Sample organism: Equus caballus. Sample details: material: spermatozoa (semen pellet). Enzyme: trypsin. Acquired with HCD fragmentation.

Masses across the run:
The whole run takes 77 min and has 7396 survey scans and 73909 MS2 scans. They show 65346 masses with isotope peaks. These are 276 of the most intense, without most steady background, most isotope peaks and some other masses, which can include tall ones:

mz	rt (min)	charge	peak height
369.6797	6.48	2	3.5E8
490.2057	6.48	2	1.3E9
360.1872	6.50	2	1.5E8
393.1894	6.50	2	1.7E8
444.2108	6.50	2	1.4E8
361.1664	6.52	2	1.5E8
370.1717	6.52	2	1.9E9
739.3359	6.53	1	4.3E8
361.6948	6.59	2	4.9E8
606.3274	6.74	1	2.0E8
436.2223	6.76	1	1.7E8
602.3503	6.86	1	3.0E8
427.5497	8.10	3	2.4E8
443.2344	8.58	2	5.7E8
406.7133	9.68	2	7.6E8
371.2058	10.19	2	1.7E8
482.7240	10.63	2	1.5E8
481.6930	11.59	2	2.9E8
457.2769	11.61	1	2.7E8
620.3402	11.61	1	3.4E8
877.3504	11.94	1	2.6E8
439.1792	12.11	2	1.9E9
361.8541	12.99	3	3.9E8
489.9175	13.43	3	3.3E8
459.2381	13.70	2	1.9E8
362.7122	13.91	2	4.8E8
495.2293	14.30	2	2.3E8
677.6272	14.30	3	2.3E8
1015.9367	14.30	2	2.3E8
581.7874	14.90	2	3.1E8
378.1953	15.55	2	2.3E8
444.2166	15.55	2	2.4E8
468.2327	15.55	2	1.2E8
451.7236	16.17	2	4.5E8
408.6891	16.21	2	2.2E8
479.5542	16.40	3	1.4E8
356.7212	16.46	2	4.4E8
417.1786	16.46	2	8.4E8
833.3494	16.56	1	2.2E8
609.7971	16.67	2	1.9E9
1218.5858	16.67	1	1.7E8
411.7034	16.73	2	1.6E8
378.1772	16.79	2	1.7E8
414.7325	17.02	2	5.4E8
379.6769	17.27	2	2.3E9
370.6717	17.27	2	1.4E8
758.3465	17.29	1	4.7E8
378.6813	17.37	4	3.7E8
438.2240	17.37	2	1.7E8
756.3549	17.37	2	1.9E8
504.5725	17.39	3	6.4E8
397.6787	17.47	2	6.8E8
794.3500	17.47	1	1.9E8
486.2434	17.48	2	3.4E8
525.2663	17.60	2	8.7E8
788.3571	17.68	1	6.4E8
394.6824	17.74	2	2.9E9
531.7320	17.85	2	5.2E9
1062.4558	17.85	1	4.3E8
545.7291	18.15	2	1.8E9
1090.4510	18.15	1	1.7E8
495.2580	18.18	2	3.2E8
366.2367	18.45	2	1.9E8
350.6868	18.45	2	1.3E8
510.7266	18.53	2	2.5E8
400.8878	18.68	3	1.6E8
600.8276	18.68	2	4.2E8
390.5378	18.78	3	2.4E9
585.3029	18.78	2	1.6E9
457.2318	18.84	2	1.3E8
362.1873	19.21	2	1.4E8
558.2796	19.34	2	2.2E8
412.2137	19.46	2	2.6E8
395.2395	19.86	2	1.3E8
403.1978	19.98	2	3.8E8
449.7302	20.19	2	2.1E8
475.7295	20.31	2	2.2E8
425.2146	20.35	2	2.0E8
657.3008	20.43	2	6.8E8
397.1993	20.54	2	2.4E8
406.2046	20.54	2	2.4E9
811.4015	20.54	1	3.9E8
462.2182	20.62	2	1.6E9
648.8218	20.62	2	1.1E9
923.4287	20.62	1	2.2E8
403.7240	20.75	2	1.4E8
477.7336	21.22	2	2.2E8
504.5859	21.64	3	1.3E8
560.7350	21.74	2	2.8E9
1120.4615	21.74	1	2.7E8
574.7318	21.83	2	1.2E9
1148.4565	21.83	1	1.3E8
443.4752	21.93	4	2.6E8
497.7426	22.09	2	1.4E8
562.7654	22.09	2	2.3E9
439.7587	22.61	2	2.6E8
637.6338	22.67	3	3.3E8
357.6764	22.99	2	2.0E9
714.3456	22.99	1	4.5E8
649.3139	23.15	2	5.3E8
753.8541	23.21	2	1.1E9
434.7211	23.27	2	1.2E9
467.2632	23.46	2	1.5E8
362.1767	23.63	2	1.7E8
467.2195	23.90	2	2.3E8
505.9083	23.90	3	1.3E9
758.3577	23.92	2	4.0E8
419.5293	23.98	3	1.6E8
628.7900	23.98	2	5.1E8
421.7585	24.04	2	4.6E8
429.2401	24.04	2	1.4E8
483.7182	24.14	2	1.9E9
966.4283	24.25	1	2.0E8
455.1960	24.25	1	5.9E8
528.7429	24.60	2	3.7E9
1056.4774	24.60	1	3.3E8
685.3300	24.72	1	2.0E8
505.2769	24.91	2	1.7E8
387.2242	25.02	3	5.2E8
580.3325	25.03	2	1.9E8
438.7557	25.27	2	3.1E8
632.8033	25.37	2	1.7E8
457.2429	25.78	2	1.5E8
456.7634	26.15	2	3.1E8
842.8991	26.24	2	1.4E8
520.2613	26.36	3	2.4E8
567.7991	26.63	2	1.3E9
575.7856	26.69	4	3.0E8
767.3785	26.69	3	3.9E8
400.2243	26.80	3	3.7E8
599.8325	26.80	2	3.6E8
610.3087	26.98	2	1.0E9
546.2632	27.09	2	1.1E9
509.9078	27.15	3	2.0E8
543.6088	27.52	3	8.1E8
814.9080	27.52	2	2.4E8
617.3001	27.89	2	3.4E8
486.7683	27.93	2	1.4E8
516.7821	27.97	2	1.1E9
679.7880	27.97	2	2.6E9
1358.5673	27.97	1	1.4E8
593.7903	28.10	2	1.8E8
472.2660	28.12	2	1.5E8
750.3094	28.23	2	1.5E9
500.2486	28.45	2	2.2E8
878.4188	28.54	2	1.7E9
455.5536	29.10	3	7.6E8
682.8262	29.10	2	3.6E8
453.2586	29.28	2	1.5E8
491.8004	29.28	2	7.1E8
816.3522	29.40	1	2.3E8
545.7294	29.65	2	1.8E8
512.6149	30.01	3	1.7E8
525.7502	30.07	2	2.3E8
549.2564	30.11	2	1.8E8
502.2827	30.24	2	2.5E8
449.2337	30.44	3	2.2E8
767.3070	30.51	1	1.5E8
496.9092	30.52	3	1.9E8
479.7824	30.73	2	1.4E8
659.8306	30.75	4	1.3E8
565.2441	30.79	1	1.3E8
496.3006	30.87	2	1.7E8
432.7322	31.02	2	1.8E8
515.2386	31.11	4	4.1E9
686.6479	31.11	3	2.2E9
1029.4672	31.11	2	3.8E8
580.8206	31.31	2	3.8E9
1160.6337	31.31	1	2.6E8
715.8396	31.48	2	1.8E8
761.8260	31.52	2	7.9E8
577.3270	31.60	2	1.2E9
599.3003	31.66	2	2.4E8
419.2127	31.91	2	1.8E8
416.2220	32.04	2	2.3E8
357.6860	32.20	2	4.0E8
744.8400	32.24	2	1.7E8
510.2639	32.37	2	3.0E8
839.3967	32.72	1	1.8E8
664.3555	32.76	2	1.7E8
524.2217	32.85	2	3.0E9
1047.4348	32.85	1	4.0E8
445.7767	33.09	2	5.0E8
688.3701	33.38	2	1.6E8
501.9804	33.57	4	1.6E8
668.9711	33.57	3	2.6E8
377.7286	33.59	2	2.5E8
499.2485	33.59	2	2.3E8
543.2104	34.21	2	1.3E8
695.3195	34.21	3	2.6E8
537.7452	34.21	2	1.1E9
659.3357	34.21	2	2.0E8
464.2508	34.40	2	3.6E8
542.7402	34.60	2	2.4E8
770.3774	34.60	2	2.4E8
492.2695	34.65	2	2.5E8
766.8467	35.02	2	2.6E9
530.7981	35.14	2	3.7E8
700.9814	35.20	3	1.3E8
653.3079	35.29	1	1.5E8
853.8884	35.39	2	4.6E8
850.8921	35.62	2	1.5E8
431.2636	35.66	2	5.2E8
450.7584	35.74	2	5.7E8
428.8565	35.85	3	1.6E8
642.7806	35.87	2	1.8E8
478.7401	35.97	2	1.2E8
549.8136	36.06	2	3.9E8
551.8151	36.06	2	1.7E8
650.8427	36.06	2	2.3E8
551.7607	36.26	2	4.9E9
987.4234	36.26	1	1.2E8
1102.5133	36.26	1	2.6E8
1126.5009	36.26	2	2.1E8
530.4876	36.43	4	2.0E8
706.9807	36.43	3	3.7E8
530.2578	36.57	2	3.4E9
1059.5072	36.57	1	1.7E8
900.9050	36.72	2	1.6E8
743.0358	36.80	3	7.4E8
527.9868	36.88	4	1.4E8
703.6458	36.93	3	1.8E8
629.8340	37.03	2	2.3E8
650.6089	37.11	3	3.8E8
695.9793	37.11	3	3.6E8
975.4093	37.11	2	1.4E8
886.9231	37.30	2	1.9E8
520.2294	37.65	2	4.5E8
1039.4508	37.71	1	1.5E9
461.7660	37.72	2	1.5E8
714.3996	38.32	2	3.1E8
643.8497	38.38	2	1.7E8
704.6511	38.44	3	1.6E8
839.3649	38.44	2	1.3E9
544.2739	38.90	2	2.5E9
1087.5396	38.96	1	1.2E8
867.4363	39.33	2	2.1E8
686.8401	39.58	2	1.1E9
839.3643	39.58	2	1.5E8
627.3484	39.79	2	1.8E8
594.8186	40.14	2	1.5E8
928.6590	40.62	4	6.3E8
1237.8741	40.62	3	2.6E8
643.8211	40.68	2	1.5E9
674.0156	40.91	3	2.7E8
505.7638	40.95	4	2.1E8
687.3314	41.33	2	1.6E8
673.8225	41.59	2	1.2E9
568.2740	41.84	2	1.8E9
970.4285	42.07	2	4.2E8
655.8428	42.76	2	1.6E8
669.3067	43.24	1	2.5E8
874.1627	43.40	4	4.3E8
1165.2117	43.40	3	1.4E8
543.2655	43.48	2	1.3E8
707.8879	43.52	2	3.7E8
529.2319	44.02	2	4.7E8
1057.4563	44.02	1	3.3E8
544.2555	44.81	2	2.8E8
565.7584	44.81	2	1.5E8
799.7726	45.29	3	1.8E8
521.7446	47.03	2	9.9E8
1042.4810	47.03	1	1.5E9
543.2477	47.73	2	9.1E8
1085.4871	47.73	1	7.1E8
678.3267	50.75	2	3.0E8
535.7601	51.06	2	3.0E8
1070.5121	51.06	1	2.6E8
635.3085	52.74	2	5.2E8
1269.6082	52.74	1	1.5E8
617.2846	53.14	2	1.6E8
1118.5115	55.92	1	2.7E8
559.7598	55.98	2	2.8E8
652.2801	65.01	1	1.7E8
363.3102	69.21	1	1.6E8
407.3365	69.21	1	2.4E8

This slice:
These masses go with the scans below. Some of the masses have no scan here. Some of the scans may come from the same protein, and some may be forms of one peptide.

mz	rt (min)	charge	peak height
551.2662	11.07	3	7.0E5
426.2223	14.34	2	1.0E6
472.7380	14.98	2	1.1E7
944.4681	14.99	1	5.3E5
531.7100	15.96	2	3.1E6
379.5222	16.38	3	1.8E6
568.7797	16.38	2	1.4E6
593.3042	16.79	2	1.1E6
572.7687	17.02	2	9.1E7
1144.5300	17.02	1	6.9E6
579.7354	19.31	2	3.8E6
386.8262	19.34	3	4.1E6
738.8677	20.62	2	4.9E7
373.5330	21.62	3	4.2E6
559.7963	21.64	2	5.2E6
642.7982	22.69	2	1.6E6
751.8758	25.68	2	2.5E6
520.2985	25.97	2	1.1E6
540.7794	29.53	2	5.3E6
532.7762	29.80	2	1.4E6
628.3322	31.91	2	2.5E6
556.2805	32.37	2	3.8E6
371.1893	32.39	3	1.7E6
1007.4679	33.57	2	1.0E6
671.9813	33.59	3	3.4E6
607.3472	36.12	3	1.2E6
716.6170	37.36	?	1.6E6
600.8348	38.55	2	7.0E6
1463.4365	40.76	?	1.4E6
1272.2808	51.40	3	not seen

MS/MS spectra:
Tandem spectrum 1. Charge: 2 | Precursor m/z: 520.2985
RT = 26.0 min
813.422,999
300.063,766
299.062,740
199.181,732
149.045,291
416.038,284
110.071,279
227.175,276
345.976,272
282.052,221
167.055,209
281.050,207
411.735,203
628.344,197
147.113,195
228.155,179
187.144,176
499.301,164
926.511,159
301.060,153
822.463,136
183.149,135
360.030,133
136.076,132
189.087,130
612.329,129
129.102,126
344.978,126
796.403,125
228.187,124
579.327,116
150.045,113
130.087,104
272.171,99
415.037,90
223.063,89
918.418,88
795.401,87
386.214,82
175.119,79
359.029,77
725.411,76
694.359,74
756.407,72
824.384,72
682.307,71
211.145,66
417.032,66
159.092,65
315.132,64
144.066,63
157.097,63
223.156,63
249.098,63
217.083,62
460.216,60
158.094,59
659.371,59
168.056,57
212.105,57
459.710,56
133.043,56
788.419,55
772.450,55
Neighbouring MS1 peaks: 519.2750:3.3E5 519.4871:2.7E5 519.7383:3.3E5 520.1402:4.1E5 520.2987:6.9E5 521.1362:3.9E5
Annotation: y1 (175.119), y2 (272.171), y3 (386.214), y4 (499.301), y5 (628.344), y6 (756.407), y7 (813.422), y8 (926.511), b2 (227.175), y1-17 (158.094), y7-18 (795.401), y7-17 (796.403), a2 (199.181), internal-GQE (315.132)
Best candidate: LLGQEINPR - very high, 99%
Source protein: Kynurenine--oxoglutarate transaminase 1 (KYAT1, A0A3Q2H247)

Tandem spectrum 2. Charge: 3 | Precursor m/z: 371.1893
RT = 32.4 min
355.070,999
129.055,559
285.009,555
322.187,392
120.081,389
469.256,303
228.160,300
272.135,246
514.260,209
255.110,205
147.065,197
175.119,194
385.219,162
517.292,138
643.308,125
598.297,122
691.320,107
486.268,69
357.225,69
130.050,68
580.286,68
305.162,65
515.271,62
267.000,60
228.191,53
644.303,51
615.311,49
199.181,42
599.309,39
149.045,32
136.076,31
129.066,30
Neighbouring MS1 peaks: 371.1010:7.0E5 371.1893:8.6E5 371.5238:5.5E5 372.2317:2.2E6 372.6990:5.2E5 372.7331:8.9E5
Annotation: y1 (175.119), y2 (322.187), y3 (469.256), y4 (598.297), b2 (272.135), b3 (385.219), b4 (514.260), b5 (643.308), y2-17 (305.162), y4-18 (580.286), b2-17 (255.110), a3 (357.225), a4 (486.268), a5 (615.311), imm F (120.081)
Best candidate: DRIEEFFR - very high, 99%
Source protein: Zona pellucida binding protein 2 (ZPBP2, F6XUY7)

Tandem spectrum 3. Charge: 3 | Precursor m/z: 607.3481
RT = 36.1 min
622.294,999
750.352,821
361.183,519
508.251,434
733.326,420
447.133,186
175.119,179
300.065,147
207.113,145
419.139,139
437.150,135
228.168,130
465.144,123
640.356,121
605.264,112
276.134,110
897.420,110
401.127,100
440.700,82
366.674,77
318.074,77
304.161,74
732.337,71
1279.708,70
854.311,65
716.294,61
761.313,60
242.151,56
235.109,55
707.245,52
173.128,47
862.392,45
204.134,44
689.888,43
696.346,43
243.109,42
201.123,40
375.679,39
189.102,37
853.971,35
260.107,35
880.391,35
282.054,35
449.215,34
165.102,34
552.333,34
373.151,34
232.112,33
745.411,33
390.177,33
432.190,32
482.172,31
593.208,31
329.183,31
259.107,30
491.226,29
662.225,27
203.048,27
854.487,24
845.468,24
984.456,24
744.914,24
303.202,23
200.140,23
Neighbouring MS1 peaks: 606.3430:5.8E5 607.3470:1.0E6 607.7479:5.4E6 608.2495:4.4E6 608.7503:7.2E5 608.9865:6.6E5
Annotation: y2 (204.134), y3 (303.202), y8 (845.468), y12 (1279.708), y12^2 (640.356), y13^2 (689.888), y16^2 (853.971), b2 (201.123), y14-18^2 (744.914), y14-17^2 (745.411), a2 (173.128)
Best candidate: ISLQVPSHLQAETLVGK - high, 90%
Source protein: Desmocollin 1 (DSC1, A0A9L0R9K9)

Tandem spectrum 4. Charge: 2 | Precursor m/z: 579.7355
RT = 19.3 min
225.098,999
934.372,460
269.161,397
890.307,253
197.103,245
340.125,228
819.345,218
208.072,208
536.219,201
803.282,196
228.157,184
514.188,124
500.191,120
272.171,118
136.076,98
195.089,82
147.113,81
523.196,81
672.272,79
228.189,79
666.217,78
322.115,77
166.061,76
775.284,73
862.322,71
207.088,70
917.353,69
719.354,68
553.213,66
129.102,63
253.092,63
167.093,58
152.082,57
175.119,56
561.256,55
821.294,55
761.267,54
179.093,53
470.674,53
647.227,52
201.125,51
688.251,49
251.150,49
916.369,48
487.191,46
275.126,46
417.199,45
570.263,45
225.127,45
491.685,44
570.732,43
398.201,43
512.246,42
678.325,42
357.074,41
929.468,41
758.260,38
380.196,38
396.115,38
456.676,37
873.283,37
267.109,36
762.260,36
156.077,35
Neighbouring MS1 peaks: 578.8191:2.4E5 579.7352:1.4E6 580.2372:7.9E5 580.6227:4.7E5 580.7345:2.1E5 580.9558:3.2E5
Annotation: y2 (269.161), y3 (398.201), y4 (512.246), y5 (672.272), y6 (819.345), y7 (934.372), y8^2 (536.219), b2 (225.098), b3 (340.125), b4 (487.191), b5 (647.227), b6 (761.267), b7 (890.307), b8^2 (514.188), y2-18 (251.150), y3-18 (380.196), y7-18 (916.369), y7-17 (917.353), b2-18 (207.088), b3-18 (322.115), b7-17 (873.283), a2 (197.103), parent-18^2 (570.732), internal-HD (253.092), internal-EH (267.109)
Best candidate: SHDFC[Carbamidomethyl]NEHL - very high, 99%
Source protein: Prostate and testis expressed 1 (PATE1, F7AWN0)

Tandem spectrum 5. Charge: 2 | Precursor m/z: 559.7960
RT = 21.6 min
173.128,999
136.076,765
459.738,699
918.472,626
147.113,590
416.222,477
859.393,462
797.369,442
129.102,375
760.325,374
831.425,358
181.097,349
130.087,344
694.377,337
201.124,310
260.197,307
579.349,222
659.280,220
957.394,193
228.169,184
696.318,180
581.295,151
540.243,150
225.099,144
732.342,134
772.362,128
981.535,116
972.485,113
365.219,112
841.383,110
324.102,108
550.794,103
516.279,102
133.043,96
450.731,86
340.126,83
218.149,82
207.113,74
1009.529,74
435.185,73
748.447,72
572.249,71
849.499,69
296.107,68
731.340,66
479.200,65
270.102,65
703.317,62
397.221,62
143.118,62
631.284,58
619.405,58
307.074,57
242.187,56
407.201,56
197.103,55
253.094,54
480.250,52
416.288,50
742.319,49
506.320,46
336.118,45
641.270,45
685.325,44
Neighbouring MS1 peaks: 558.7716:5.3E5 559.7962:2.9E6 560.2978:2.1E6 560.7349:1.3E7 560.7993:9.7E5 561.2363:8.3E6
Annotation: y1 (147.113), y2 (260.197), y4 (416.288), y5 (579.349), y6 (694.377), y7^2 (416.222), y8 (918.472), y8^2 (459.738), y9^2 (516.279), b2 (201.124), b5 (540.243), b7 (760.325), b8 (859.393), b9 (972.485), y1-18 (129.102), y1-17 (130.087), y2-18 (242.187), y8-18^2 (450.731), b4-18 (407.201), b7-18 (742.319), b8-18 (841.383), a2 (173.128), parent-18^2 (550.794), internal-SH-28 (197.103), internal-SH (225.099), internal-HD (253.094), internal-DYG (336.118), internal-SHD (340.126), internal-DYGV (435.185), imm Y (136.076)
Best candidate: SLSHDYGVLK - very high, 99%
Source protein: Peroxiredoxin-2 (PRDX2, F7BFT1)
Apparently also in the isolation window: YC[Carbamidomethyl]TDTDFAK, 2+, precursor 560.73. Ions: y2 (218.149), b2 (324.102), y3 (365.219), y5 (581.295), y6 (696.318), y7 (797.369), y8 (957.394)

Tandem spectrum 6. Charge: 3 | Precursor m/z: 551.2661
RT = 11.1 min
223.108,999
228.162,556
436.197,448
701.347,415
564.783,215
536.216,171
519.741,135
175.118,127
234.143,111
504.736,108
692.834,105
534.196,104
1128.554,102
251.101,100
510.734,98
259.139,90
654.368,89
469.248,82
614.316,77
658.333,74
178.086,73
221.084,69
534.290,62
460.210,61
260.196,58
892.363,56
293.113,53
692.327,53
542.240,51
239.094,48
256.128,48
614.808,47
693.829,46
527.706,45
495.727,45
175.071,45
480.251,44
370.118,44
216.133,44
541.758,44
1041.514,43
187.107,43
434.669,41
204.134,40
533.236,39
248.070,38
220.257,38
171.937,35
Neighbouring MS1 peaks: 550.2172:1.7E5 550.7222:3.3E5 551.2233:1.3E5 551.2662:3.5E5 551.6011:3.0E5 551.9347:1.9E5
Annotation: y2 (204.134), y4 (469.248), y5 (654.368), y8 (1041.514), y9 (1128.554), y9^2 (564.783), y10^2 (614.316), y12^2 (701.347), b2 (251.101), y2-17 (187.107), y12-17^2 (692.834), a2 (223.108), internal-SS (175.071), internal-SC[Carbamidomethyl] (248.070)
Best candidate: SYSSVSC[Carbamidomethyl]QVK[Carbamidomethyl]HQGK - moderate, 75%; or none of these - very low, 25%
Source protein: Immmunoglobulin lambda light chain variable region (IGL, A0A0A1E470), if the peptide is right

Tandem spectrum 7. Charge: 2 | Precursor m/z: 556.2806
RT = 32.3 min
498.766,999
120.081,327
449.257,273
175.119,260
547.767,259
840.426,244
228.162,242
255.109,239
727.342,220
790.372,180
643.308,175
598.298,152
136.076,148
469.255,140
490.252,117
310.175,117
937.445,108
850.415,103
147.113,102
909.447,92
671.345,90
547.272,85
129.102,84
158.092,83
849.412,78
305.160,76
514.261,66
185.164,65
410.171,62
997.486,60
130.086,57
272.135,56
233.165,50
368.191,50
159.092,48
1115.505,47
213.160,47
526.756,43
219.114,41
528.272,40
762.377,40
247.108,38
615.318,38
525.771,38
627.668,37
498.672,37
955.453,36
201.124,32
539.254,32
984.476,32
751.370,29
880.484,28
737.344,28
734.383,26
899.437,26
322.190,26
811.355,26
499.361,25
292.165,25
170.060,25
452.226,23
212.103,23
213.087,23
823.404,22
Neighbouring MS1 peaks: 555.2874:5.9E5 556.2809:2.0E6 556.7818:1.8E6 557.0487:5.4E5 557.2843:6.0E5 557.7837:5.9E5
The same neutral mass as scan 2, at another charge and at about the same time. The peaks in common include that scan's b2, b4, b5, y1, y2, y3 and y4.
Annotation: y1 (175.119), y2 (322.190), y3 (469.255), y4 (598.298), y5 (727.342), y6 (840.426), y7^2 (498.766), b2 (272.135), b4 (514.261), b5 (643.308), b6 (790.372), b7 (937.445), y1-17 (158.092), y2-17 (305.160), y3-17 (452.226), y6-17 (823.404), y7-17^2 (490.252), b2-17 (255.109), b3-17 (368.191), a6 (762.377), a7 (909.447), parent-18^2 (547.272), parent-17^2 (547.767), imm F (120.081)
Best candidate: DRIEEFFR - very high, 99%
Source protein: Zona pellucida binding protein 2 (ZPBP2, F6XUY7)

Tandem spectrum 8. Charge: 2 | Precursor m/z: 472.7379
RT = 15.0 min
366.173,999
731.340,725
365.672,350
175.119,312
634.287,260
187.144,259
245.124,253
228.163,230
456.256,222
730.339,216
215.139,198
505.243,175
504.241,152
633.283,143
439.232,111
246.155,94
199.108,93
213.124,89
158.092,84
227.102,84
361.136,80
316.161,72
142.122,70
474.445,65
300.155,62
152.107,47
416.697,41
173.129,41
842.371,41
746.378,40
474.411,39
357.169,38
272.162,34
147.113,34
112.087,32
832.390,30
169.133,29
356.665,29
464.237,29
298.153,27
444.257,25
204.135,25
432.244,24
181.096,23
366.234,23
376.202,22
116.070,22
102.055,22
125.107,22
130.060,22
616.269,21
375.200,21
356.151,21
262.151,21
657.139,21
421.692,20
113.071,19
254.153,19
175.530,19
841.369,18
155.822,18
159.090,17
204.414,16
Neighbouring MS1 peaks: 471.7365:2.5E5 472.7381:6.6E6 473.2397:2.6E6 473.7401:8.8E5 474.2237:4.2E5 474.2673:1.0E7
Annotation: y1 (175.119), y2 (246.155), y3 (375.200), y4 (504.241), y5 (633.283), y6 (730.339), y6^2 (365.672), b2 (215.139), y1-17 (158.092), y6-18^2 (356.665), a2 (187.144), imm E (102.055), imm R-17 (112.087)
Best candidate: LTPEEEAR - very high, 99%
Source protein: L-lactate dehydrogenase (LDHA, A0A9L0S7B8)

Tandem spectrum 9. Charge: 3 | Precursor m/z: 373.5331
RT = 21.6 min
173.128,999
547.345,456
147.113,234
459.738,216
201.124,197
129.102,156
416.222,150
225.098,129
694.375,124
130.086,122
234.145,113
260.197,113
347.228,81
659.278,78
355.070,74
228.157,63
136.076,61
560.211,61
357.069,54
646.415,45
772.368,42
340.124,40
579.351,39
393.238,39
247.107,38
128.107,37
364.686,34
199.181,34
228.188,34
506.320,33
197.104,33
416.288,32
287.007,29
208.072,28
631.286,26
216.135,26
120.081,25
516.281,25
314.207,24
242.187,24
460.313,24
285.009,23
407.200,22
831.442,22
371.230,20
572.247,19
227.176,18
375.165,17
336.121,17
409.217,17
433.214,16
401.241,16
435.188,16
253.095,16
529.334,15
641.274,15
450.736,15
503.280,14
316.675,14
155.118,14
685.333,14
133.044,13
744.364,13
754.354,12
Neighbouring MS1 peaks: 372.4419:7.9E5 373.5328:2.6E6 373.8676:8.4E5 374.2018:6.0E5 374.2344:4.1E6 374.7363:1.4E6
The same neutral mass as scan 5, in a different charge state and at about the same time. The peaks in common include that scan's y1, y2, y4, y5, y6, y7^2, y8^2 and y9^2.
Annotation: y1 (147.113), y2 (260.197), y4 (416.288), y5 (579.351), y6 (694.375), y7 (831.442), y7^2 (416.222), y8^2 (459.738), y9^2 (516.281), b2 (201.124), y1-18 (129.102), y1-17 (130.086), y2-18 (242.187), y8-18^2 (450.736), b4-18 (407.200), a2 (173.128), internal-SH-28 (197.104), internal-SH (225.098), internal-HD (253.095), internal-DYG (336.121), internal-SHD (340.124), internal-DYGV (435.188), imm Y (136.076)
Best candidate: SLSHDYGVLK - very high, 99%
Source protein: Peroxiredoxin-2 (PRDX2, F7BFT1)
Apparently also in the isolation window: TVSLLSK, 2+, precursor 374.23. Ions: y2 (234.145), y3 (347.228), b4 (401.241), y4 (460.313), y5 (547.345), y6 (646.415)

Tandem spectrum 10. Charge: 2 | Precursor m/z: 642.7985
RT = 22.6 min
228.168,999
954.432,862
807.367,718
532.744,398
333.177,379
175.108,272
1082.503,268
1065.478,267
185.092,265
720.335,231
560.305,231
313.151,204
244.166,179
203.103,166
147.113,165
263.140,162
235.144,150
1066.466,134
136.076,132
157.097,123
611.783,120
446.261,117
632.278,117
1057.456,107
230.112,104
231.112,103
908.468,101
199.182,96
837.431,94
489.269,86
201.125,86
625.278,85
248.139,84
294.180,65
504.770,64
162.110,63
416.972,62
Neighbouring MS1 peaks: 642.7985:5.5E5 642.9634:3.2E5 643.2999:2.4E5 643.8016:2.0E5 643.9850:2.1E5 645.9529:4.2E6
Annotation: y1 (147.113), y3 (333.177), y4 (446.261), y5 (560.305), y6 (720.335), y7 (807.367), y8 (954.432), y9 (1082.503), b2 (203.103), y9-18^2 (532.744), b2-18 (185.092), b3-18 (313.151), a2 (175.108), internal-TQ (230.112)
Best candidate: TTQFSC[Carbamidomethyl]NLGEK - very high, 99%
Source protein: Fatty acid binding protein 5 (FABP5, A0A5F5PY53)

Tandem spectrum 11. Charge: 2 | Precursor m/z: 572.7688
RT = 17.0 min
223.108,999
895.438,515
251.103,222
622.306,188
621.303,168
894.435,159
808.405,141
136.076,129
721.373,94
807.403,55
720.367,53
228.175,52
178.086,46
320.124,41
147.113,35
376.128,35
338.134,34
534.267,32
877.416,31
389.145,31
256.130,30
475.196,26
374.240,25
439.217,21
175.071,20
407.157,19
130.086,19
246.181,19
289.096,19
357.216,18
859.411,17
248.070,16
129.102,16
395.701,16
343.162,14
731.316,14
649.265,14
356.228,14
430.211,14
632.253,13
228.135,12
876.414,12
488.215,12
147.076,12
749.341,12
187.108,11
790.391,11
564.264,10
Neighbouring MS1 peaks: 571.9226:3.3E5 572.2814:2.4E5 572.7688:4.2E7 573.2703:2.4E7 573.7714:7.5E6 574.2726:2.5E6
Annotation: y1 (147.113), y2 (246.181), y3 (374.240), y4 (534.267), y5 (621.303), y6 (720.367), y7 (807.403), y8 (894.435), b2 (251.103), b3 (338.134), y1-18 (129.102), y1-17 (130.086), y3-18 (356.228), y3-17 (357.216), y8-17 (877.416), b3-18 (320.124), b4-18 (407.157), a2 (223.108), internal-SS-28 (147.076), internal-SS (175.071), internal-SV (187.108), internal-QV (228.135), internal-SC[Carbamidomethyl] (248.070), internal-C[Carbamidomethyl]Q (289.096), internal-SC[Carbamidomethyl]Q (376.128), internal-VSC[Carbamidomethyl]Q (475.196), imm Y (136.076)
Best candidate: SYSSVSC[Carbamidomethyl]QVK - very high, 99%
Source protein: Immmunoglobulin lambda light chain variable region (IGL, A0A0A1E470)

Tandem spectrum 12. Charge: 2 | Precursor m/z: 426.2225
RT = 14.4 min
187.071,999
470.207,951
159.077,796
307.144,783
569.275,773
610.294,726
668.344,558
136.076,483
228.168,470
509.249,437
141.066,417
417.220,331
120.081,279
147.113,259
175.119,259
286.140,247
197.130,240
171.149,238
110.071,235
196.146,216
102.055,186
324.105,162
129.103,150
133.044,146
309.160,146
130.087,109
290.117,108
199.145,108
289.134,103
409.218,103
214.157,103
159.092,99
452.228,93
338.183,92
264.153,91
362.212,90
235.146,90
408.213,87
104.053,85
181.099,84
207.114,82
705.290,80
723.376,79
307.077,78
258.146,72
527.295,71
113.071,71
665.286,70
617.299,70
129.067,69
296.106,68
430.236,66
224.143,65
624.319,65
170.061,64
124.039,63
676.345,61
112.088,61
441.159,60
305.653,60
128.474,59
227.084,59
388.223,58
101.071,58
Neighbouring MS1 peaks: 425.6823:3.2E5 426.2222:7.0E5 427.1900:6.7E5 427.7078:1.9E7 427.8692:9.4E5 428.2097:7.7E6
Annotation: y1 (175.119), y2 (338.183), y3 (452.228), y4 (509.249), y5 (610.294), y5^2 (305.653), y6 (723.376), b2-18 (224.143), a1 (101.071), a2 (214.157), parent-18^2 (417.220), imm R-17 (112.088), imm Y (136.076)
Best candidate: QLTGNYR - very high, 99%
Source protein: Zona pellucida binding protein 2 (ZPBP2, F6XUY7)

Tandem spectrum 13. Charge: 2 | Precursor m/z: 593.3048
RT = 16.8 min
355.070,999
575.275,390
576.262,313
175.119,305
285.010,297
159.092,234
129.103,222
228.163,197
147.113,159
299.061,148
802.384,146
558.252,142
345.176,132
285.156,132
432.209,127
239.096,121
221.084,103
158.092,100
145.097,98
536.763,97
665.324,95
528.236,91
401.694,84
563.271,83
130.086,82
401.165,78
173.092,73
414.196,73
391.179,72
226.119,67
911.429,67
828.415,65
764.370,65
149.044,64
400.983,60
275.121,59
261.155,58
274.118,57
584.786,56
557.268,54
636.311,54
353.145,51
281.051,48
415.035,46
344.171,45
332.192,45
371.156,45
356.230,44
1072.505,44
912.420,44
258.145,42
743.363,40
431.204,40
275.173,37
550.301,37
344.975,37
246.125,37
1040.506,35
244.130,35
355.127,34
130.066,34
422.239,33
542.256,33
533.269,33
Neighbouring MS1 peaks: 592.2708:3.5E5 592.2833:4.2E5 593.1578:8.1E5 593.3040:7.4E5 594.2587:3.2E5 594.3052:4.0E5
Annotation: y1 (147.113), y2 (275.173), y3 (422.239), y4 (550.301), y5 (665.324), y6 (802.384), y6^2 (401.694), y9 (1072.505), y9^2 (536.763), b3 (285.156), b6 (636.311), b7 (764.370), b8 (911.429), y1-18 (129.103), y1-17 (130.086), y2-17 (258.145), y4-17 (533.269), parent-17^2 (584.786)
Best candidate: LGNVHDQFQK - very high, 99%
Source protein: Serpin domain-containing protein (LOC100051301, F6WFZ5)

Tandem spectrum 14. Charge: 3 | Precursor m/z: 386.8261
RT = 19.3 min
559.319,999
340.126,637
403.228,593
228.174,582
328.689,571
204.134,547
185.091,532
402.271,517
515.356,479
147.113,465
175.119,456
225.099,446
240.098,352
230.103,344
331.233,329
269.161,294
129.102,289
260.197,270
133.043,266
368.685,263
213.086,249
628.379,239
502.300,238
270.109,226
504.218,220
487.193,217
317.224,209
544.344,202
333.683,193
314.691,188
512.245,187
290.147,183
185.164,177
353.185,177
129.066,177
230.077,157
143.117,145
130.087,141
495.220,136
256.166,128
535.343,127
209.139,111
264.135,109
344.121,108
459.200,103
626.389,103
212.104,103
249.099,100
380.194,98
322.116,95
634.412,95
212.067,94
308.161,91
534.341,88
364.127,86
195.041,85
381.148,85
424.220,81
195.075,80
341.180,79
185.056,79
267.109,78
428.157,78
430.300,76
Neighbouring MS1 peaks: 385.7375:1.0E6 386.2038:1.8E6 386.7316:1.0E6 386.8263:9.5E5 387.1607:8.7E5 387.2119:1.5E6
Same neutral mass as scan 4, at another charge and at about the same time. Recurring here: that scan's b2, b3, b4, y2 and y4.
Annotation: y2 (269.161), y4 (512.245), b2 (225.099), b3 (340.126), b4 (487.193), y3-18 (380.194), y4-17 (495.220), b3-18 (322.116), a4 (459.200), parent-17^3 (381.148), imm C(cam) (133.043)
Best candidate: SHDFC[Carbamidomethyl]NEHL - high, 90%
Source protein: Prostate and testis expressed 1 (PATE1, F7AWN0)
Apparently also in the isolation window: DPGVLDR, 2+, precursor 386.20. Ions: y1 (175.119), b2 (213.086), b3 (270.109), y2 (290.147), y3 (403.228), y4 (502.300), y5 (559.319)

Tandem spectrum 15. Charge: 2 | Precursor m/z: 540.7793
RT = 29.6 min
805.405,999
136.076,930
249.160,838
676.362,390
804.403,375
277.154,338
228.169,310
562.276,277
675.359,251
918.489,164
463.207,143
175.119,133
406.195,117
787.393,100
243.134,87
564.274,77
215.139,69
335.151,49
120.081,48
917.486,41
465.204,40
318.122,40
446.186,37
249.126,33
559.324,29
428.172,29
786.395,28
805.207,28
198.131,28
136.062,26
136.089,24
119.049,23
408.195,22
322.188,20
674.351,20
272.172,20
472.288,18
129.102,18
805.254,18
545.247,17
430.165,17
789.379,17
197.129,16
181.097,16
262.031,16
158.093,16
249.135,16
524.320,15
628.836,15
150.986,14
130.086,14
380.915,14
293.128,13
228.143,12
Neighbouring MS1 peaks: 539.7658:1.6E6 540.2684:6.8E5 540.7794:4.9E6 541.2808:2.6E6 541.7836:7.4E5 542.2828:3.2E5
Annotation: y1 (175.119), y2 (335.151), y3 (463.207), y4 (562.276), y5 (675.359), y6 (804.403), y7 (917.486), b2 (277.154), b3 (406.195), y1-17 (158.093), y2-17 (318.122), y3-17 (446.186), y4-17 (545.247), y6-18 (786.395), a2 (249.160), internal-LE-28 (215.139), internal-LE (243.134), imm Y (136.076)
Best candidate: YLEIVQC[Carbamidomethyl]R - very high, 99%
Source protein: Prostate and testis expressed 1 (PATE1, F7AWN0)

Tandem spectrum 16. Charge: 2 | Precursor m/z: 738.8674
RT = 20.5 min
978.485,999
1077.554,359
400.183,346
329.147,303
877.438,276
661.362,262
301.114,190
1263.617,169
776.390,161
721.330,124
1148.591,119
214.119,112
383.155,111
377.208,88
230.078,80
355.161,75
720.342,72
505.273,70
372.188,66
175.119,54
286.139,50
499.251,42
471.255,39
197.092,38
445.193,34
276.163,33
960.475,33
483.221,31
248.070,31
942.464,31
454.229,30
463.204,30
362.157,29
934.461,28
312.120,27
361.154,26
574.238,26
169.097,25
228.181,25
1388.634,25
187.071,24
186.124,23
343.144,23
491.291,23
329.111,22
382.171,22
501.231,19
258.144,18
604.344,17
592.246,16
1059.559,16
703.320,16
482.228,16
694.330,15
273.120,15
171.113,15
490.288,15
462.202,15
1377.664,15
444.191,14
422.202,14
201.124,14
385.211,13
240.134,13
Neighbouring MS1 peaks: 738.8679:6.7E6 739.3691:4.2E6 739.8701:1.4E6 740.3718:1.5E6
Annotation: y1 (175.119), y4 (505.273), y5 (604.344), y6 (661.362), y7 (776.390), y8 (877.438), y9 (978.485), y10 (1077.554), y11 (1148.591), y12 (1263.617), y13 (1377.664), b2 (214.119), b3 (329.147), b4 (400.183), b5 (499.251), y9-18 (960.475), b2-17 (197.092), b3-17 (312.120), b4-18 (382.171), b4-17 (383.155), b5-17 (482.228), a2 (186.124), a4 (372.188), a5 (471.255), internal-AV (171.113), internal-DA (187.071), internal-VT (201.124), internal-ND (230.078), internal-DAV (286.139), internal-NDA (301.114)
Best candidate: VNDAVTTDGVQTTR - very high, 99%
Source protein: Immmunoglobulin lambda light chain variable region (IGL, A0A0A1E470)

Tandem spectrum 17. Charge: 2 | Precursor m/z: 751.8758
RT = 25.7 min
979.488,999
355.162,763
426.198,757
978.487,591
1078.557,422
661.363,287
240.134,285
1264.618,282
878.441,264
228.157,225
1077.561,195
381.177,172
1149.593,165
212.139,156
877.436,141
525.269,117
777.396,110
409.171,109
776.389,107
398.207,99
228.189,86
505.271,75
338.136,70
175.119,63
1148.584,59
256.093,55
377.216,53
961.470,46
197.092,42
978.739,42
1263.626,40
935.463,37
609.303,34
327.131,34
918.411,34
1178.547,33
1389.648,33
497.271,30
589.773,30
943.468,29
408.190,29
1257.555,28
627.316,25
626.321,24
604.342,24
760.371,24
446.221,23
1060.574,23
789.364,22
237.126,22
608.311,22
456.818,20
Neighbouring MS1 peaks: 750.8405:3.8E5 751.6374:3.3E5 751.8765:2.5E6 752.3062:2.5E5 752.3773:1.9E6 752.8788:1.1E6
Against scan 16, the neutral mass is about 26.02 Da heavier. Recurring here: scan 16's y5, y6, y7, y8, y9, y10, y11 and y12. Shifted by that mass: that scan's b2 to 240.134, b3 to 355.162, b4 to 426.198, b5 to 525.269.
Annotation: y1 (175.119), y3 (377.216), y4 (505.271), y5 (604.342), y6 (661.363), y7 (776.389), y8 (877.436), y9 (978.487), y10 (1077.561), y11 (1148.584), y12 (1263.626), b2 (240.134), b3 (355.162), b4 (426.198), b5 (525.269), b6 (626.321), y9-17 (961.470), b3-17 (338.136), b4-18 (408.190), b4-17 (409.171), b6-18 (608.311), a2 (212.139), a5 (497.271)
Best candidate: [Delta:H(2)C(2)]-VNDAVTTDGVQTTR - high, 85%; or none of these - very low, 15%
Source protein: Immmunoglobulin lambda light chain variable region (IGL, A0A0A1E470)

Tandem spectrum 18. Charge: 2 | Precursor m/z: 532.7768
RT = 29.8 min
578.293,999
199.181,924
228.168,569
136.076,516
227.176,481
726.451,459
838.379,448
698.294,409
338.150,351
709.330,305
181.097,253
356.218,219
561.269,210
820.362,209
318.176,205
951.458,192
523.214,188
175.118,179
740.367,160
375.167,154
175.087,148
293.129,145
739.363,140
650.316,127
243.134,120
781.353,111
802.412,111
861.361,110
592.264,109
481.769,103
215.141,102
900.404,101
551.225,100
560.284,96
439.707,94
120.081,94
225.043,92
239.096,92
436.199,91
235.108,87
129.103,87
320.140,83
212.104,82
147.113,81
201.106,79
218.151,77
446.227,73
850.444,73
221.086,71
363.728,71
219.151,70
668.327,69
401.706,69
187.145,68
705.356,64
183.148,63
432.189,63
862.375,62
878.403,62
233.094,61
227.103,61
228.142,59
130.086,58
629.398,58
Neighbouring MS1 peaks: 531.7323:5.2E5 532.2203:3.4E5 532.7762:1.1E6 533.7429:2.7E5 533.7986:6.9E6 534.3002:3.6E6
Annotation: y1 (147.113), y3 (318.176), y5 (578.293), y6 (709.330), y7 (838.379), y8 (951.458), b2 (227.176), b3 (356.218), y1-18 (129.103), y1-17 (130.086), y5-17 (561.269), y7-18 (820.362), a2 (199.181), internal-LE-28 (215.141), internal-LE (243.134), internal-PYN (375.167), internal-PYNG (432.189), imm Y (136.076)
Best candidate: ILEMPYNGK - very high, 99%
Source protein: Serpin domain-containing protein (LOC100051301, F6WFZ5)

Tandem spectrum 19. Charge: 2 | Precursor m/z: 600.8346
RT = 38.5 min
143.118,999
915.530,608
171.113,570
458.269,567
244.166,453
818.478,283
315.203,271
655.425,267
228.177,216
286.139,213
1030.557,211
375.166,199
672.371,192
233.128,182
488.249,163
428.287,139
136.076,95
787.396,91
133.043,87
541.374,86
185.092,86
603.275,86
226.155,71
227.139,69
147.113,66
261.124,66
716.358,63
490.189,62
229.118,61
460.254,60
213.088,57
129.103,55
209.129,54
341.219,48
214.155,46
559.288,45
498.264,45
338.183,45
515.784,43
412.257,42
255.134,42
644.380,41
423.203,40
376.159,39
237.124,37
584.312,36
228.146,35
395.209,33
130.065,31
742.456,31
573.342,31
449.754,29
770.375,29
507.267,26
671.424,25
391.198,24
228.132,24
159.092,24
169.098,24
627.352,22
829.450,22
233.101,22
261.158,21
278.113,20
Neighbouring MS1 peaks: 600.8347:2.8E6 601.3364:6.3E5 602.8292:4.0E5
Annotation: y1 (147.113), y2 (244.166), y3 (315.203), y4 (428.287), y5 (541.374), y7 (818.478), y8 (915.530), y8^2 (458.269), y9 (1030.557), y9^2 (515.784), b2 (171.113), b3 (286.139), y1-18 (129.103), y2-18 (226.155), y2-17 (227.139), y8-17^2 (449.754), y9-17^2 (507.267), a2 (143.118), internal-AP (169.098), internal-DP-28 (185.092), internal-DP (213.088), internal-NI (228.132), internal-LD (229.118), internal-PY-28 (233.128), internal-PY (261.124), internal-YN (278.113), internal-NIL (341.219), internal-PYN (375.166), internal-YNI (391.198), internal-NILA (412.257), internal-PYNI (488.249), internal-PYNILA (672.371), imm Y (136.076)
Best candidate: GLDPYNILAPK - very high, 99%
Source protein: Cytochrome c oxidase subunit 5B, mitochondrial (ANKRD23, A0A3Q2HIK9)

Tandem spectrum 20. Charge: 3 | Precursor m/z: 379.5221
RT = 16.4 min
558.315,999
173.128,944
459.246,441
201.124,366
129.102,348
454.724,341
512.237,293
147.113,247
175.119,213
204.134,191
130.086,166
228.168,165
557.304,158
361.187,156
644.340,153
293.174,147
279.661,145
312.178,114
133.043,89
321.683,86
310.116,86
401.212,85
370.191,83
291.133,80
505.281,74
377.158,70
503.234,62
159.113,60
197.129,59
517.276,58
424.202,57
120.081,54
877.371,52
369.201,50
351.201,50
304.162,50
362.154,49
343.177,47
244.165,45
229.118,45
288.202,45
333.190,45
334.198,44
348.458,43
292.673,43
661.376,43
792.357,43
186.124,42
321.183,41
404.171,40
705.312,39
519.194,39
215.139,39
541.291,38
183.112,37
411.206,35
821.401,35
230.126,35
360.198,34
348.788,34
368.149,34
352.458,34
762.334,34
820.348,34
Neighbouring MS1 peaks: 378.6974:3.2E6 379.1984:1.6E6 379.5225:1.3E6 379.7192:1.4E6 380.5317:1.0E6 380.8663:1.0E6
Annotation: y1 (147.113), y2 (204.134), y3 (351.201), y5 (505.281), y6 (661.376), y7 (821.401), y7^2 (411.206), y8^2 (454.724), y9^2 (512.237), b2 (229.118), y1-18 (129.102), y1-17 (130.086), y2-18 (186.124), y3-18 (333.190), y9-18^2 (503.234), a2 (201.124), internal-SC[Carbamidomethyl]R (404.171), internal-DSC[Carbamidomethyl]R (519.194), imm F (120.081), imm C(cam) (133.043)
Best candidate: LDSC[Carbamidomethyl]RPGFGK - very high, 99%
Source protein: Zona pellucida binding protein 2 (ZPBP2, F6XUY7)

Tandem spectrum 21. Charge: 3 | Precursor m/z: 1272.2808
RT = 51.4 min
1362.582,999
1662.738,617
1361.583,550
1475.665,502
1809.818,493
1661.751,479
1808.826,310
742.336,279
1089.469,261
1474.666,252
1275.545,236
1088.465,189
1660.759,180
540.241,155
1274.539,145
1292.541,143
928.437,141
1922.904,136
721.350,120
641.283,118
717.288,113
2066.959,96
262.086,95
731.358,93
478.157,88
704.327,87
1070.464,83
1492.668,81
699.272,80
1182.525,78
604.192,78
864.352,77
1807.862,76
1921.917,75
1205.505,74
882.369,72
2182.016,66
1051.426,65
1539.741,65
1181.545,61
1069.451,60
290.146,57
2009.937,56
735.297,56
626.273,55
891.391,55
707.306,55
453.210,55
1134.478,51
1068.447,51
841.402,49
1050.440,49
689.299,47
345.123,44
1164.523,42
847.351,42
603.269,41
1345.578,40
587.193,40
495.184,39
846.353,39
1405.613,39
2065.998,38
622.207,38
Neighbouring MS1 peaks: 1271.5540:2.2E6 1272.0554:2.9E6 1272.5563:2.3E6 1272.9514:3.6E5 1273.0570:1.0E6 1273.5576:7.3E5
Annotation: -
Best candidate: no peptide assigned
Part of the spectrum fits: C[Carbamidomethyl]TTDGSLFWISWC[Carbamidomethyl]SVTTSYDR, 2+, precursor 1271.55. Ions: b2 (262.086), y2 (290.146), y3 (453.210), b4 (478.157), y4 (540.241), b7 (735.297), y6 (742.336), y7 (841.402), b8 (882.369), y8 (928.437), b9 (1068.447), y9 (1088.465), y10 (1274.539), y11 (1361.583), y12 (1474.666)

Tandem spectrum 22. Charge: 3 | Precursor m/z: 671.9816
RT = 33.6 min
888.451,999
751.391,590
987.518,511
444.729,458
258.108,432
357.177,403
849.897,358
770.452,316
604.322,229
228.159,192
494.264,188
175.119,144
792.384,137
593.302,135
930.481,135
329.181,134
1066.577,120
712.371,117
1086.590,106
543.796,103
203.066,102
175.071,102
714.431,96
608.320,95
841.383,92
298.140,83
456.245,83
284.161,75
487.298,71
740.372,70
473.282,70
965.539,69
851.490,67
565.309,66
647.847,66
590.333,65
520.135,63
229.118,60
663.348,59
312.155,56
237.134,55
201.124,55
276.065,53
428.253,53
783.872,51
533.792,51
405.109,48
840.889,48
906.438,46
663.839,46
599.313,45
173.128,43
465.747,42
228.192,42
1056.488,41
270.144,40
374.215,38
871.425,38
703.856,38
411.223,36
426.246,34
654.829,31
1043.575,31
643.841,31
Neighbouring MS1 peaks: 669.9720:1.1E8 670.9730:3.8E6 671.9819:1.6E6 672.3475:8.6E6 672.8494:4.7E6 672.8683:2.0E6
Annotation: y1 (175.119), y3 (374.215), y4 (487.298), y6 (714.431), y7 (851.490), y7^2 (426.246), y9 (1066.577), y9^2 (533.792), y10^2 (590.333), y11^2 (647.847), y12^2 (712.371), y13^2 (792.384), y14^2 (849.897), y15^2 (906.438), b2 (203.066), y12-17^2 (703.856), y13-17^2 (783.872), y14-18^2 (840.889), y14-17^2 (841.383), b3-18 (298.140), a2 (175.071), internal-ITN (329.181), internal-DC[Carbamidomethyl]E (405.109), internal-DC[Carbamidomethyl]ED (520.135)
Best candidate: DSIDC[Carbamidomethyl]EDITNHNILQAR - very high, 99%
Source protein: Zona pellucida binding protein 2 (ZPBP2, F6XUY7)
Apparently also in the isolation window: GAEVVHFMNALR, 2+, precursor 672.35. Ions: b3 (258.108), b4 (357.177), b5 (456.245), y4 (473.282), b6 (593.302), y5 (604.322), b7 (740.372), y6 (751.391), y7 (888.451), y8 (987.518), b10 (1056.488), y9 (1086.590)

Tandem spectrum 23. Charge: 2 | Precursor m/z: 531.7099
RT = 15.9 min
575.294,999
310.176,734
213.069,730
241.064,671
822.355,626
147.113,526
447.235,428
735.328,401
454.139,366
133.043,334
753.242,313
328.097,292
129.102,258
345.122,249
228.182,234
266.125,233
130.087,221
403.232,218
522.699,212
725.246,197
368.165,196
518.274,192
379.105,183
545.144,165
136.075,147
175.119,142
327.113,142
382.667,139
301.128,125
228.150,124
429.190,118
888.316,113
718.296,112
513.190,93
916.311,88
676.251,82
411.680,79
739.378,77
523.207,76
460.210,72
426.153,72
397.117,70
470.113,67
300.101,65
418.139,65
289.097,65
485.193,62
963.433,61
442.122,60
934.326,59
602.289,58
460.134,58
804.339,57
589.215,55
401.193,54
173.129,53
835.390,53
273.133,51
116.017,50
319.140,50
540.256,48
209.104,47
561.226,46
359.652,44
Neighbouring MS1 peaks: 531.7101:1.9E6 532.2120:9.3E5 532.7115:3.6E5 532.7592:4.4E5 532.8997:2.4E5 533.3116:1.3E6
Annotation: y1 (147.113), y2 (310.176), y3 (447.235), y4 (518.274), y5 (575.294), y6 (735.328), y6^2 (368.165), y7 (822.355), y7^2 (411.680), y8^2 (460.210), b2 (241.064), b3 (328.097), b5 (545.144), b7 (753.242), b8 (916.311), y1-18 (129.102), y1-17 (130.087), y6-17 (718.296), y6-17^2 (359.652), y7-18 (804.339), b4-18 (470.113), a1 (116.017), a2 (213.069), a3 (300.101), a7 (725.246), a8 (888.316), parent-18^2 (522.699), internal-AH (209.104), internal-GAH (266.125), internal-HY-28 (273.133), internal-C[Carbamidomethyl]GA (289.097), internal-HY (301.128), internal-PSC[Carbamidomethyl]-18 (327.113), internal-PSC[Carbamidomethyl] (345.122), internal-C[Carbamidomethyl]GAH (426.153), internal-GAHY (429.190), imm C(cam) (133.043), imm Y (136.075)
Best candidate: C[Pyro-carbamidomethyl]PSC[Carbamidomethyl]GAHYK - high, 90%
Source protein: Cytochrome c oxidase subunit 5B, mitochondrial (ANKRD23, A0A3Q2HIK9)

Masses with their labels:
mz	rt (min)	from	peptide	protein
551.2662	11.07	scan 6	SYSSVSC[Carbamidomethyl]QVK[Carbamidomethyl]HQGK (uncertain)	IGL, if the peptide is right
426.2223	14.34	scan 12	QLTGNYR	ZPBP2
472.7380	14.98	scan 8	LTPEEEAR	LDHA
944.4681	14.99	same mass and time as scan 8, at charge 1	LTPEEEAR	LDHA
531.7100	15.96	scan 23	C[Pyro-carbamidomethyl]PSC[Carbamidomethyl]GAHYK	ANKRD23
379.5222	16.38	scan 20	LDSC[Carbamidomethyl]RPGFGK	ZPBP2
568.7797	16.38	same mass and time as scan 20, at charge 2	LDSC[Carbamidomethyl]RPGFGK	ZPBP2
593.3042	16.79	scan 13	LGNVHDQFQK	Serpin domain-containing protein (F6WFZ5)
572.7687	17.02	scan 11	SYSSVSC[Carbamidomethyl]QVK	IGL
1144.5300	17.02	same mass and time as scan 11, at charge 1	SYSSVSC[Carbamidomethyl]QVK	IGL
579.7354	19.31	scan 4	SHDFC[Carbamidomethyl]NEHL	PATE1
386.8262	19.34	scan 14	SHDFC[Carbamidomethyl]NEHL	PATE1
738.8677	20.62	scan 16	VNDAVTTDGVQTTR	IGL
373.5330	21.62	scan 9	SLSHDYGVLK	PRDX2
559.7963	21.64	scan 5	SLSHDYGVLK	PRDX2
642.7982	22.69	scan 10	TTQFSC[Carbamidomethyl]NLGEK	FABP5
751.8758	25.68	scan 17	[Delta:H(2)C(2)]-VNDAVTTDGVQTTR	IGL
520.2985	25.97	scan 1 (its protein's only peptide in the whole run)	LLGQEINPR	KYAT1 (rests on one peptide)
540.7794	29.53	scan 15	YLEIVQC[Carbamidomethyl]R	PATE1
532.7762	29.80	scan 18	ILEMPYNGK	Serpin domain-containing protein (F6WFZ5)
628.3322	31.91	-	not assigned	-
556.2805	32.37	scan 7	DRIEEFFR	ZPBP2
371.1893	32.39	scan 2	DRIEEFFR	ZPBP2
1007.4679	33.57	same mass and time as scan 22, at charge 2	DSIDC[Carbamidomethyl]EDITNHNILQAR	ZPBP2
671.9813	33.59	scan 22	DSIDC[Carbamidomethyl]EDITNHNILQAR	ZPBP2
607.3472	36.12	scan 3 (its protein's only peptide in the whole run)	ISLQVPSHLQAETLVGK	DSC1 (rests on one peptide)
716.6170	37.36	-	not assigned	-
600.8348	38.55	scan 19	GLDPYNILAPK	ANKRD23
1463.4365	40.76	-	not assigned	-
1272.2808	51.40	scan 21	not assigned	-

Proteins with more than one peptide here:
- Scans 2, 7, 12, 20 and 22: 4 peptides of Zona pellucida binding protein 2 (ZPBP2, F6XUY7). These scans cover residues 94-100, 237-261 and 290-299 of its 342 residues.
- Scans 4, 14 and 15: 2 peptides of Prostate and testis expressed 1 (PATE1, F7AWN0). These scans cover residues 40-47 and 116-124 of its 124 residues.
- Scans 11, 16 and 17: 2 peptides of Immmunoglobulin lambda light chain variable region (IGL, A0A0A1E470). These scans cover residues 175-188 and 212-221 of its 226 residues. Scan 6 may belong here too.
- Scans 13 and 18: 2 peptides of Serpin domain-containing protein (LOC100051301, F6WFZ5). These scans cover residues 78-87 and 230-238 of its 389 residues.
- Scans 19 and 23: 2 peptides of Cytochrome c oxidase subunit 5B, mitochondrial (ANKRD23, A0A3Q2HIK9). These scans cover residues 55-65 and 110-118 of its 126 residues.